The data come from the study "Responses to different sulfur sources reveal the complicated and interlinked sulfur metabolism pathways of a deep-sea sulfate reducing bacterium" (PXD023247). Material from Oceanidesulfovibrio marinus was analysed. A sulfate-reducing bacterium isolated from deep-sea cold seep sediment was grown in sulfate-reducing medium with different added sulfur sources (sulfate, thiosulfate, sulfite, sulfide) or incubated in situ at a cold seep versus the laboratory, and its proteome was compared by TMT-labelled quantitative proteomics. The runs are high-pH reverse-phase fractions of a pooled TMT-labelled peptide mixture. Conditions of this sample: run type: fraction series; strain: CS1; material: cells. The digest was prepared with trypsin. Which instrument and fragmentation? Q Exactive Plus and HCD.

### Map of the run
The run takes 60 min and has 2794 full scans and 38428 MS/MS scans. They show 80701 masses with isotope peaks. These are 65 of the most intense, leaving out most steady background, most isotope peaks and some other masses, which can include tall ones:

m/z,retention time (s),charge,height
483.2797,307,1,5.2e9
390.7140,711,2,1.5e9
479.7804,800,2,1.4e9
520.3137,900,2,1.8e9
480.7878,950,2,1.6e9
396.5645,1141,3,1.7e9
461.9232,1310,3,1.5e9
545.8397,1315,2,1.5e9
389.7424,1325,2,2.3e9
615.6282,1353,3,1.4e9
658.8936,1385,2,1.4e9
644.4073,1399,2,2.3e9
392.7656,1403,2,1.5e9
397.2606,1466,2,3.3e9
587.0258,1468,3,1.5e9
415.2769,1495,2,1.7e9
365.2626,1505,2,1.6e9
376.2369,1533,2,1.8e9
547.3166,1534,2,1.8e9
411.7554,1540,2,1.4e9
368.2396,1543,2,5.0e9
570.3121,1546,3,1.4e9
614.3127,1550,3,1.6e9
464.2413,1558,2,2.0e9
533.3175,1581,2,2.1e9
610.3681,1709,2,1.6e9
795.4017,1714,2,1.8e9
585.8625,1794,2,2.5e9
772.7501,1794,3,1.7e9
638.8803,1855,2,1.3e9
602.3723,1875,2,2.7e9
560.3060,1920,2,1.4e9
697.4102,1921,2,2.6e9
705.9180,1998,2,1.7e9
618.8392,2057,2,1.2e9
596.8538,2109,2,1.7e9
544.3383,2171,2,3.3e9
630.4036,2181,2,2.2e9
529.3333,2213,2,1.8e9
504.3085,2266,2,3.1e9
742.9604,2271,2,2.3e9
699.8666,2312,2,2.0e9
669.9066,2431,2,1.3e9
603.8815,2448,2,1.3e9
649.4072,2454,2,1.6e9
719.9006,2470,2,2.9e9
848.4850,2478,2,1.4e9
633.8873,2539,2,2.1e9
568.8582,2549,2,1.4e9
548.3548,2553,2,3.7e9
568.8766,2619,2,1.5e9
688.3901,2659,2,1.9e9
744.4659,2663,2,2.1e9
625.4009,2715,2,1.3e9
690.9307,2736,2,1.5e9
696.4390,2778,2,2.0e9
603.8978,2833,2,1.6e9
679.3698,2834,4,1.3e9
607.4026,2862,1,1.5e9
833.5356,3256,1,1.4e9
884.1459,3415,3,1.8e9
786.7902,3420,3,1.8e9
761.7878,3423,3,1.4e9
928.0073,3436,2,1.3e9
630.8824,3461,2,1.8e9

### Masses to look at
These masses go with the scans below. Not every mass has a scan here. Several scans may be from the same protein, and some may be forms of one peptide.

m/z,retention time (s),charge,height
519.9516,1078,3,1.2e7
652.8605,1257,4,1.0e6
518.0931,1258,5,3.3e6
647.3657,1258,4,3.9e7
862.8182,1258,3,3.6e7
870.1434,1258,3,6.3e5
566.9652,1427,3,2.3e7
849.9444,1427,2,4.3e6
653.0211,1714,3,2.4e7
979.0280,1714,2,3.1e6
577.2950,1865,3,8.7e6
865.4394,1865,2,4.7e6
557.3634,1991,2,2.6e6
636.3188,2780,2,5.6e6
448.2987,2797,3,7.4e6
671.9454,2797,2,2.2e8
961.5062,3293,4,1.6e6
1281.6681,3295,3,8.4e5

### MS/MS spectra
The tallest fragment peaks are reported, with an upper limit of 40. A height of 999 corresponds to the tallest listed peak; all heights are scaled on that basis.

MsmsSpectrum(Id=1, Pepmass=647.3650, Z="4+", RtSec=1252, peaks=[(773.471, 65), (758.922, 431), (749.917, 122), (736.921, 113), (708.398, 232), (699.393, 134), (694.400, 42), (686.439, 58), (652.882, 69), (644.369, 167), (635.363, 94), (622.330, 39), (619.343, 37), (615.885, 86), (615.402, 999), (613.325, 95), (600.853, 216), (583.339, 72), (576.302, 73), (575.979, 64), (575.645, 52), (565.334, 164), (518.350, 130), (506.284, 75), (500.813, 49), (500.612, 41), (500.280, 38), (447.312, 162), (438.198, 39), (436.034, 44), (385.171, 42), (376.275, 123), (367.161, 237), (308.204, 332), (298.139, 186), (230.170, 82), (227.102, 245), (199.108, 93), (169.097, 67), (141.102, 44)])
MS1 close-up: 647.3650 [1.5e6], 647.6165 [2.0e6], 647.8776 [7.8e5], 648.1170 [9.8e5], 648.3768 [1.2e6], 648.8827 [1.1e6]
Ions assigned:
* 141.102 = internal AP-CO
* 169.097 = internal AP
* 199.108 = internal TP
* 227.102 = internal PE
* 230.170 = intact tag
* 298.139 = internal PEA
* 308.204 = y4++
* 376.275 = y1
* 385.171 = internal PEAS
* 447.312 = y2
* 500.813 = b6++
* 518.350 = y3
* 565.334 = b7++
* 600.853 = b8++
* 615.402 = y4
* 635.363 = b9-H2O++
* 644.369 = b9++
* 686.439 = y5
* 699.393 = b10-H2O++
* 708.398 = b10++
* 749.917 = b11-H2O++
* 758.922 = b11++
* 773.471 = y6
Top hit: [TMT6plex]-K[TMT6plex]AEAAAEASQTPEASAPAAK[TMT6plex]
Posterior probability: 99%

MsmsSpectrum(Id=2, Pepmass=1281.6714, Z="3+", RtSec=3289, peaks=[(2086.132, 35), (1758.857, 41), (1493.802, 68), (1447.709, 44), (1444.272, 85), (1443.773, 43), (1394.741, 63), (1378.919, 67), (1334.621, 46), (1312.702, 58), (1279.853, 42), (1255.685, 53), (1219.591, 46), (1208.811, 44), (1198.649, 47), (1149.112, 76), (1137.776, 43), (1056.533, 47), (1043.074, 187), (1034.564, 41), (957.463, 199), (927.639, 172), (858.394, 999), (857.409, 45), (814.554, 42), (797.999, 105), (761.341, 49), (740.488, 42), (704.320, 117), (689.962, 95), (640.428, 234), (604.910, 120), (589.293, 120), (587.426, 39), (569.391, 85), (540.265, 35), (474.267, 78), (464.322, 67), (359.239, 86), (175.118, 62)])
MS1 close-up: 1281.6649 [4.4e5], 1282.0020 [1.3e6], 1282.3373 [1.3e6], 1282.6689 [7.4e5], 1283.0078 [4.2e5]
Ions assigned:
* 175.118 = y1
* 359.239 = y3
* 464.322 = b4++
* 474.267 = y4
* 540.265 = internal PDVID
* 569.391 = b6++
* 587.426 = b1
* 589.293 = y5
* 604.910 = b7++
* 640.428 = b8++
* 689.962 = b9++
* 704.320 = y6
* 740.488 = b10++
* 761.341 = y7
* 797.999 = b11++
* 814.554 = b3
* 858.394 = y8
* 927.639 = b4
* 957.463 = y9
* 1034.564 = b15-NH3++
* 1043.074 = b15++
* 1056.533 = y10
* 1137.776 = b6
* 1149.112 = b17++
* 1198.649 = b18++
* 1208.811 = b7
* 1219.591 = y11
* 1279.853 = b8
* 1312.702 = b20++
* 1334.621 = y12
* 1378.919 = b9
* 1443.773 = b22++
* 1444.272 = b22++ isotope
* 1447.709 = y13
* 1758.857 = y16
Top hit: [TMT6plex]-K[TMT6plex]LNIPIAAVTDTNC[Carbamidomethyl]DPDVIDYVVPGN[Deamidated]DDAIR
Posterior probability: 99%

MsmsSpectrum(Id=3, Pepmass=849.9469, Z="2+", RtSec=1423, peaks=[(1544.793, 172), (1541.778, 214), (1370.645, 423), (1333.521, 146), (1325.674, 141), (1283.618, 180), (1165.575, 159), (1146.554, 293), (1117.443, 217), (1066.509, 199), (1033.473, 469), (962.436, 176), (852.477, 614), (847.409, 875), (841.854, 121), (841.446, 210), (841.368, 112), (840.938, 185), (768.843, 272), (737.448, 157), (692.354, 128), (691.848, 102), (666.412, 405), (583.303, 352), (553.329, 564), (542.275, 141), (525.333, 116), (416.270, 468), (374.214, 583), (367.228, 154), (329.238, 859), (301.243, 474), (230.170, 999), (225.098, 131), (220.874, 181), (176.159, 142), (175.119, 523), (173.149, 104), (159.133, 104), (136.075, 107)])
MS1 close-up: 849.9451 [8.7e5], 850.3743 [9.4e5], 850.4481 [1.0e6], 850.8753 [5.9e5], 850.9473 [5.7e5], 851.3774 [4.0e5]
Ions assigned:
* 175.119 = y1
* 225.098 = internal SH
* 230.170 = intact tag
* 301.243 = a1
* 329.238 = b1
* 374.214 = y4
* 416.270 = b2
* 525.333 = a3
* 542.275 = b8++
* 553.329 = b3
* 666.412 = b4
* 691.848 = b11++
* 692.354 = b11++ isotope
* 737.448 = b5
* 840.938 = precursor-H2O++
* 841.446 = precursor-H2O++ isotope
* 847.409 = y8
* 852.477 = b6
* 962.436 = y9
* 1033.473 = y10
* 1146.554 = y11
* 1283.618 = y12
* 1325.674 = b10
* 1370.645 = y13
Top hit: [TMT6plex]-VSHIADAC[Carbamidomethyl]LEGAAR
Posterior probability: 99%

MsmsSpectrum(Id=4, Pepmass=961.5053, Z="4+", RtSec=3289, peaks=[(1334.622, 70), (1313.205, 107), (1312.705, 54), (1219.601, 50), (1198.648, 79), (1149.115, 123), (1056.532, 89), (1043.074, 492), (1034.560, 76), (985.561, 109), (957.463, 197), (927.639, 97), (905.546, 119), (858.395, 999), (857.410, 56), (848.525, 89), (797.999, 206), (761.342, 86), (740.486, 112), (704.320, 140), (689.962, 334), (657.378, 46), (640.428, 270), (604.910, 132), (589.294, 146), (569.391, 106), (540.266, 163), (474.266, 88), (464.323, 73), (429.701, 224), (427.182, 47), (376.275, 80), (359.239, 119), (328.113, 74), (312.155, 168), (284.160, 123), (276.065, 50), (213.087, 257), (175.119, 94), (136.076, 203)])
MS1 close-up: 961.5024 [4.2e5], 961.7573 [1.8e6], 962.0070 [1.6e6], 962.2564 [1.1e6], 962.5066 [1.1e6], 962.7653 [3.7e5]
The same neutral mass as scan 2, in a different charge state and at about the same time. The peaks in common include that scan's y5, y6, y7, y8, y9, y10, y11 and y12.
Ions assigned:
* 136.076 = imm(Y)
* 175.119 = y1
* 213.087 = internal DP
* 276.065 = internal C[Carbamidomethyl]D
* 312.155 = internal PDV
* 328.113 = internal DPD
* 359.239 = y3
* 427.182 = internal DPDV
* 429.701 = y8++
* 464.323 = b4++
* 474.266 = y4
* 540.266 = internal PDVID
* 569.391 = b6++
* 589.294 = y5
* 604.910 = b7++
* 640.428 = b8++
* 689.962 = b9++
* 704.320 = y6
* 740.486 = b10++
* 761.342 = y7
* 797.999 = b11++
* 848.525 = b12++
* 858.395 = y8
* 905.546 = b13++
* 927.639 = b4
* 957.463 = y9
* 985.561 = b14++
* 1034.560 = b15-NH3++
* 1043.074 = b15++
* 1056.532 = y10
* 1149.115 = b17++
* 1198.648 = b18++
* 1219.601 = y11
* 1312.705 = b20++
* 1313.205 = b20++ isotope
* 1334.622 = y12
Top hit: [TMT6plex]-K[TMT6plex]LNIPIAAVTDTNC[Carbamidomethyl]DPDVIDYVVPGN[Deamidated]DDAIR
Posterior probability: 99%

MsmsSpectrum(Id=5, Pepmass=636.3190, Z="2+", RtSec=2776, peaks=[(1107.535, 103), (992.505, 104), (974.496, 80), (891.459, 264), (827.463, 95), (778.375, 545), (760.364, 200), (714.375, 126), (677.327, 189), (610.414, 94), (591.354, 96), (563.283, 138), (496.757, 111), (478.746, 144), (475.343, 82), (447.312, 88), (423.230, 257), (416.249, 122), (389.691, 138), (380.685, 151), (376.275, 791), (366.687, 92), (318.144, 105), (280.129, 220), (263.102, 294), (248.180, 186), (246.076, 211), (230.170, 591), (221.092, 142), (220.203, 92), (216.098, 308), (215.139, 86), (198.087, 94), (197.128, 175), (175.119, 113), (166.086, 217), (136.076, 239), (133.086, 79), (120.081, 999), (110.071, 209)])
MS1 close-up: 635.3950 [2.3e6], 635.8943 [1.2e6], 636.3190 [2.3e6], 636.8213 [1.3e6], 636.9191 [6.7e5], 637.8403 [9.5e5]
Ions assigned:
* 120.081 = imm(F)
* 166.086 = y1
* 197.128 = internal TL-H2O
* 198.087 = internal TN-H2O
* 215.139 = internal TL
* 216.098 = internal TN
* 230.170 = intact tag
* 263.102 = y2-NH3
* 280.129 = y2
* 416.249 = b1
* 563.283 = b2
* 677.327 = b4
* 714.375 = b5-CH4SO
* 760.364 = b5-H2O
* 778.375 = b5
* 827.463 = b6-CH4SO
* 891.459 = b6
* 974.496 = b7-H2O
* 992.505 = b7
Top hit: [TMT6plex]-WM[Oxidation]GGTLTNF
Posterior probability: 98%

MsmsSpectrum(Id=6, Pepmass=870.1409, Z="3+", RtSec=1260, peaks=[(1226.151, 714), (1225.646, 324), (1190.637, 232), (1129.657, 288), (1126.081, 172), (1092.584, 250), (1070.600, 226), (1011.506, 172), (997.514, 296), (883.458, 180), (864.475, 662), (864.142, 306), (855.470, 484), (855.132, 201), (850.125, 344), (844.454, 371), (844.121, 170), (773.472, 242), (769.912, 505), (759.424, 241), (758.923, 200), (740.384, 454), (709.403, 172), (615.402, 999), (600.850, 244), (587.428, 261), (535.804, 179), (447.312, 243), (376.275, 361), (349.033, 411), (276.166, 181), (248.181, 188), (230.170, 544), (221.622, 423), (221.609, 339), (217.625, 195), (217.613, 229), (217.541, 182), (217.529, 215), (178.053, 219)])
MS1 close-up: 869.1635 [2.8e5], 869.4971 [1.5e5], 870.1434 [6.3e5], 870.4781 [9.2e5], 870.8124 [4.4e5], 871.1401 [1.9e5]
Ions assigned:
* 230.170 = intact tag
* 376.275 = y1
* 447.312 = y2
* 587.428 = b1
* 600.850 = b8++
* 615.402 = y4
* 740.384 = y13++
* 758.923 = b11++
* 759.424 = b11++ isotope
* 773.472 = y6
* 864.142 = precursor-H2O+++
* 864.475 = precursor-NH3+++
* 997.514 = b16++
* 1011.506 = y19++
* 1092.584 = y9
* 1129.657 = b7
Top hit: [TMT6plex]-K[TMT6plex]AEAAAEASQTPEASAPAAK[TMT6plex] with a sodium ion in place of a proton (+21.982 Da); the site is not settled
Posterior probability: 40%

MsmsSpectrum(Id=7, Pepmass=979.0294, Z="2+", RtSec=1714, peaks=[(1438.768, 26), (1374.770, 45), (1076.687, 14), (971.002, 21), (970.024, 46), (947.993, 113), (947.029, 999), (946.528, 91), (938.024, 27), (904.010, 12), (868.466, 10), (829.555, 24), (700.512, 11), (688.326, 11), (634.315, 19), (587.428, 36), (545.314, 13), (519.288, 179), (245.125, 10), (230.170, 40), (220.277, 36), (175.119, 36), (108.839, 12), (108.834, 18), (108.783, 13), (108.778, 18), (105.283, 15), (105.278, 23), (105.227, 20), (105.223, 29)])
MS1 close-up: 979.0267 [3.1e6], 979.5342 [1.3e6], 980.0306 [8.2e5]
Ions assigned:
* 175.119 = y1
* 230.170 = intact tag
* 245.125 = y2-NH3
* 519.288 = y5
* 587.428 = b1
* 634.315 = y6
* 700.512 = b2
* 829.555 = b3
* 947.029 = precursor-CH4SO++
* 970.024 = precursor-H2O++
* 1374.770 = b8-CH4SO
* 1438.768 = b8
Top hit: [TMT6plex]-K[TMT6plex]IEAM[Oxidation]FEDGSISR
Posterior probability: 99%

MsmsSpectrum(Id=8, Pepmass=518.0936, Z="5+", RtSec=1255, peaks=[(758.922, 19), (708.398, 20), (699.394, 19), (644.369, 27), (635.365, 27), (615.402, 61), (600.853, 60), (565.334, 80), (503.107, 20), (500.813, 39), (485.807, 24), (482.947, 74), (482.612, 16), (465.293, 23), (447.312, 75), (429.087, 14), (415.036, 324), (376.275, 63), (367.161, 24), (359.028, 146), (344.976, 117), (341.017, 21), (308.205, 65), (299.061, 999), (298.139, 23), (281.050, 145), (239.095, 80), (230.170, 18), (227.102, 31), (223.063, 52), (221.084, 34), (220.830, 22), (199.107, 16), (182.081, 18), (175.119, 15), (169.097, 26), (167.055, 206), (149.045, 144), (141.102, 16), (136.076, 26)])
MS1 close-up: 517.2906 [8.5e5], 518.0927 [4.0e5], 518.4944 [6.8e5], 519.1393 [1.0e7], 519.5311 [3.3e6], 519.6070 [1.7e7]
Same neutral mass as scan 1, in a different charge state and at about the same time. Shared peaks include scan 1's b8++, b9++, b10++, b11++, y1, y2, y4 and y4++.
Ions assigned:
* 230.170 = intact tag
* 308.205 = y4++
* 376.275 = y1
* 447.312 = y2
* 465.293 = b5++
* 500.813 = b6++
* 565.334 = b7++
* 600.853 = b8++
* 615.402 = y4
* 635.365 = b9-H2O++
* 644.369 = b9++
* 699.394 = b10-H2O++
* 708.398 = b10++
* 758.922 = b11++
Top hit: [TMT6plex]-K[TMT6plex]AEAAAEASQTPEASAPAAK[TMT6plex]
Posterior probability: 99%

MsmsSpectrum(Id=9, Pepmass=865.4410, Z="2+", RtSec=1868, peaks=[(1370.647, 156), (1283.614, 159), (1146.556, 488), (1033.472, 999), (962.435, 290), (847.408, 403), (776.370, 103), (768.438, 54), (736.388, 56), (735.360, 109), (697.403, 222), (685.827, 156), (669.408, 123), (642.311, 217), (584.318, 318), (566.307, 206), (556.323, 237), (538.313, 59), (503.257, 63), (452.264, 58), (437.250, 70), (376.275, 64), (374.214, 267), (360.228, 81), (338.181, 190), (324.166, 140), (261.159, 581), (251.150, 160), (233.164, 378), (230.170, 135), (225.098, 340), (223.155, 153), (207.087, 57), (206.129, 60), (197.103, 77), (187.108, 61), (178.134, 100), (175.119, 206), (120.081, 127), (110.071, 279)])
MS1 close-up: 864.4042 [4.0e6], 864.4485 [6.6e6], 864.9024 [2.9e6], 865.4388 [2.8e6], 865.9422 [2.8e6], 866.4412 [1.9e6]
Compared with scan 3, the neutral mass is about 30.99 Da heavier. Shared peaks include that scan's y1, y4, y8, y9, y10, y11, y12 and y13. Moved by the same mass: scan 3's b1 to 360.228 (b3 here), b3 to 584.318 (b5 here), b4 to 697.403 (b6 here), b5 to 768.438 (b7 here).
Ions assigned:
* 110.071 = imm(H)
* 120.081 = imm(F)
* 175.119 = y1
* 187.108 = internal VS
* 197.103 = internal SH-CO
* 207.087 = internal SH-H2O
* 223.155 = internal HI-CO
* 225.098 = internal SH
* 233.164 = a2
* 251.150 = internal HI
* 261.159 = b2
* 324.166 = internal VSH
* 338.181 = internal SHI
* 360.228 = b3
* 374.214 = y4
* 437.250 = internal VSHI
* 503.257 = y5
* 556.323 = a5
* 566.307 = b5-H2O
* 584.318 = b5
* 642.311 = y12++
* 669.408 = a6
* 685.827 = y13++
* 697.403 = b6
* 735.360 = y14++
* 768.438 = b7
* 776.370 = y7
* 847.408 = y8
* 962.435 = y9
* 1033.472 = y10
* 1146.556 = y11
* 1283.614 = y12
* 1370.647 = y13
Top hit: LFVSHIADAC[Carbamidomethyl]LEGAAR
Posterior probability: 99%

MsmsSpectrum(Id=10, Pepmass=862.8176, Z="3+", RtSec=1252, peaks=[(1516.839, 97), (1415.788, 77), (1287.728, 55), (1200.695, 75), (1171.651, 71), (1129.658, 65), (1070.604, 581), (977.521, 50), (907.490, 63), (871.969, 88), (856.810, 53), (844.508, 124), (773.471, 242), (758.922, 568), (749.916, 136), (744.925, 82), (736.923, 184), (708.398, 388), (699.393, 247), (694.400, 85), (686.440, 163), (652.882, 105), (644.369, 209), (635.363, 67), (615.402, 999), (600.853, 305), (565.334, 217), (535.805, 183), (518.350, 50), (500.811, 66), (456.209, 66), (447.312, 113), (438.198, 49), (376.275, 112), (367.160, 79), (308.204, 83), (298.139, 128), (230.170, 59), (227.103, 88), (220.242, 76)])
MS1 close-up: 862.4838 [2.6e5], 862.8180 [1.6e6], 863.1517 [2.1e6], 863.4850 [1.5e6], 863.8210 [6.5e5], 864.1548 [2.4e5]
The same neutral mass as scan 1, at another charge and at about the same time. Shared peaks include scan 1's b11++, y1, y2, y3, y4, y4++, y5 and y6.
Ions assigned:
* 227.103 = internal PE
* 230.170 = intact tag
* 298.139 = internal PEA
* 308.204 = y4++
* 376.275 = y1
* 447.312 = y2
* 456.209 = internal QTPE
* 500.811 = b6++
* 518.350 = y3
* 535.805 = y9++
* 565.334 = b7++
* 600.853 = b8++
* 615.402 = y4
* 635.363 = b9-H2O++
* 644.369 = b9++
* 686.440 = y5
* 699.393 = b10-H2O++
* 708.398 = b10++
* 749.916 = b11-H2O++
* 758.922 = b11++
* 773.471 = y6
* 844.508 = y7
* 856.810 = precursor-H2O+++
* 871.969 = b13++
* 907.490 = b14++
* 977.521 = b16-H2O++
* 1070.604 = y9
* 1129.658 = b7
* 1171.651 = y10
* 1200.695 = b8
* 1287.728 = b9
* 1415.788 = b10
* 1516.839 = b11
Top hit: [TMT6plex]-K[TMT6plex]AEAAAEASQTPEASAPAAK[TMT6plex]
Posterior probability: 99%

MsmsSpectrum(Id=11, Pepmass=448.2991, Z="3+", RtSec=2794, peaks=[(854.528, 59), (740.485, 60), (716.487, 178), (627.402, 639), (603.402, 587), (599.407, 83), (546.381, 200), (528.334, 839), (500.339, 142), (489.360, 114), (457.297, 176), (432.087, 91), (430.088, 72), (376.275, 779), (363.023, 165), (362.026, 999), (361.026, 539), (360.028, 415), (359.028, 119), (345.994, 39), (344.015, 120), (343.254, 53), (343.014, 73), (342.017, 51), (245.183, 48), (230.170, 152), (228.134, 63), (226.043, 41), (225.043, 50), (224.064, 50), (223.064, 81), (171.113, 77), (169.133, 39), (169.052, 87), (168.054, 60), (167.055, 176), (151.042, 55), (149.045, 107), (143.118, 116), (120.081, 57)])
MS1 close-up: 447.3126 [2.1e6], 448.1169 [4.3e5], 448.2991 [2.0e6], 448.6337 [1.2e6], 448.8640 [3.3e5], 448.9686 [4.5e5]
Ions assigned:
* 143.118 = internal AV-CO
* 171.113 = internal AV
* 228.134 = internal LGG
* 230.170 = intact tag
* 245.183 = y2++
* 343.254 = b1
* 376.275 = y1
* 457.297 = b2
* 489.360 = y2
* 500.339 = a3
* 528.334 = b3
* 546.381 = y3
* 599.407 = a4
* 603.402 = y4
* 627.402 = b4
* 716.487 = y5
* 740.485 = b5
* 854.528 = b7
Top hit: [TMT6plex]-LNAVLGGIK[TMT6plex]
Posterior probability: 99%

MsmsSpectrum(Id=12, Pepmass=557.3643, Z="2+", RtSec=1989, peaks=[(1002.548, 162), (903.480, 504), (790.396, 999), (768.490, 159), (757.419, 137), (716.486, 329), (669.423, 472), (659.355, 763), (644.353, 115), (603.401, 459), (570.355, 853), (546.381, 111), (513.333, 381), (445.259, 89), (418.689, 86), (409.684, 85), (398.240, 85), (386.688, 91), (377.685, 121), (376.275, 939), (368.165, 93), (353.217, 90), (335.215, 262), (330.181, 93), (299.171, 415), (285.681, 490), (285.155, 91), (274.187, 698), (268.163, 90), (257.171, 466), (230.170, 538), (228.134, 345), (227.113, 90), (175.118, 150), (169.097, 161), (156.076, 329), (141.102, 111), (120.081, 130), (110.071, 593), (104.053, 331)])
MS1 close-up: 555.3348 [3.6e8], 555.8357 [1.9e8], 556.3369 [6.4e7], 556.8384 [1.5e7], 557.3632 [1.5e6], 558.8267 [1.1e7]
Relative to scan 11, this peptide measures about 229.16 Da lighter. The peaks in common include that scan's y1, y3, y4 and y5. Shifted by that mass: scan 11's b2 to 228.134, b3 to 299.171, b4 to 398.240.
Ions assigned:
* 228.134 = b2
* 230.170 = intact tag
* 285.155 = internal NAV
* 299.171 = b3
* 376.275 = y1
* 398.240 = b4
* 546.381 = y3
* 603.401 = y4
* 716.486 = y5
Top hit: LNAVLGGIK[TMT6plex]
Posterior probability: 99%

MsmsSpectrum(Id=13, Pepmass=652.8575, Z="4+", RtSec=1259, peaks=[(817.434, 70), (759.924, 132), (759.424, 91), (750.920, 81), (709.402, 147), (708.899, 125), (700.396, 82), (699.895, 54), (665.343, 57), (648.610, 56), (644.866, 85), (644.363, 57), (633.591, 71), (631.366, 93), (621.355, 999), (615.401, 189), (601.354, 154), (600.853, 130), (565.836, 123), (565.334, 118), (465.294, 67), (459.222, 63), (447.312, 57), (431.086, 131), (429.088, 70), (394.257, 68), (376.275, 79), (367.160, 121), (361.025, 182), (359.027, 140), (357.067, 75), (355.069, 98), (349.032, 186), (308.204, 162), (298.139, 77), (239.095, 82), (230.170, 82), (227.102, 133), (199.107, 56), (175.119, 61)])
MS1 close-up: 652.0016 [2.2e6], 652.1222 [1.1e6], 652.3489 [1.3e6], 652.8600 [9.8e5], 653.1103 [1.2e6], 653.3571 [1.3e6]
Ions assigned:
* 230.170 = intact tag
* 308.204 = y4++
* 376.275 = y1
* 394.257 = b3++
* 447.312 = y2
* 465.294 = b5++
* 565.334 = b7++
* 565.836 = b7++ isotope
* 600.853 = b8++
* 601.354 = b8++ isotope
* 615.401 = y4
* 644.363 = b9++
* 644.866 = b9++ isotope
Top hit: [TMT6plex]-K[TMT6plex]AEAAAEASQTPEASAPAAK[TMT6plex] and a sodium ion in place of a proton (+21.982 Da), position not fixed by the fragments
Posterior probability: 40%

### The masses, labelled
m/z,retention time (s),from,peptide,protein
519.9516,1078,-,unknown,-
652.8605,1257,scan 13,[TMT6plex]-K[TMT6plex]AEAAAEASQTPEASAPAAK[TMT6plex] + a sodium ion in place of a proton (+21.982 Da) (site open) (only a guess),"rpsB, if the peptide is right"
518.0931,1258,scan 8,[TMT6plex]-K[TMT6plex]AEAAAEASQTPEASAPAAK[TMT6plex],rpsB
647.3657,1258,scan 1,[TMT6plex]-K[TMT6plex]AEAAAEASQTPEASAPAAK[TMT6plex],rpsB
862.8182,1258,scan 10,[TMT6plex]-K[TMT6plex]AEAAAEASQTPEASAPAAK[TMT6plex],rpsB
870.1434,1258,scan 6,[TMT6plex]-K[TMT6plex]AEAAAEASQTPEASAPAAK[TMT6plex] with a sodium ion in place of a proton (+21.982 Da); the site is not settled (only a guess),"rpsB, if the peptide is right"
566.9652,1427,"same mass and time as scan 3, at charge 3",[TMT6plex]-VSHIADAC[Carbamidomethyl]LEGAAR,rpsB
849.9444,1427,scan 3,[TMT6plex]-VSHIADAC[Carbamidomethyl]LEGAAR,rpsB
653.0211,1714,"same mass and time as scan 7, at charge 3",[TMT6plex]-K[TMT6plex]IEAM[Oxidation]FEDGSISR,rpsB
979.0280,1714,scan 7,[TMT6plex]-K[TMT6plex]IEAM[Oxidation]FEDGSISR,rpsB
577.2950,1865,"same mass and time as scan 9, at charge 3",LFVSHIADAC[Carbamidomethyl]LEGAAR,rpsB
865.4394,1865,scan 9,LFVSHIADAC[Carbamidomethyl]LEGAAR,rpsB
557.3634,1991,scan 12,LNAVLGGIK[TMT6plex],rpsB
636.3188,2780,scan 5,[TMT6plex]-WM[Oxidation]GGTLTNF,rpsB
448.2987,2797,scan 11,[TMT6plex]-LNAVLGGIK[TMT6plex],rpsB
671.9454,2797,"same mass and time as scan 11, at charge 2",[TMT6plex]-LNAVLGGIK[TMT6plex],rpsB
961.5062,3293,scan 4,[TMT6plex]-K[TMT6plex]LNIPIAAVTDTNC[Carbamidomethyl]DPDVIDYVVPGN[Deamidated]DDAIR,rpsB
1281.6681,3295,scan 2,[TMT6plex]-K[TMT6plex]LNIPIAAVTDTNC[Carbamidomethyl]DPDVIDYVVPGN[Deamidated]DDAIR,rpsB

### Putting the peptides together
- Scans 1, 2, 3, 4, 5, 7, 8, 9, 10, 11 and 12: 7 peptides of Small ribosomal subunit protein uS2 (rpsB, A0A6P1ZKW0). These scans cover residues 96-104, 116-128, 144-152, 178-208, 212-227 and 285-304 of its 313 residues. Scans 6 and 13 may belong here too.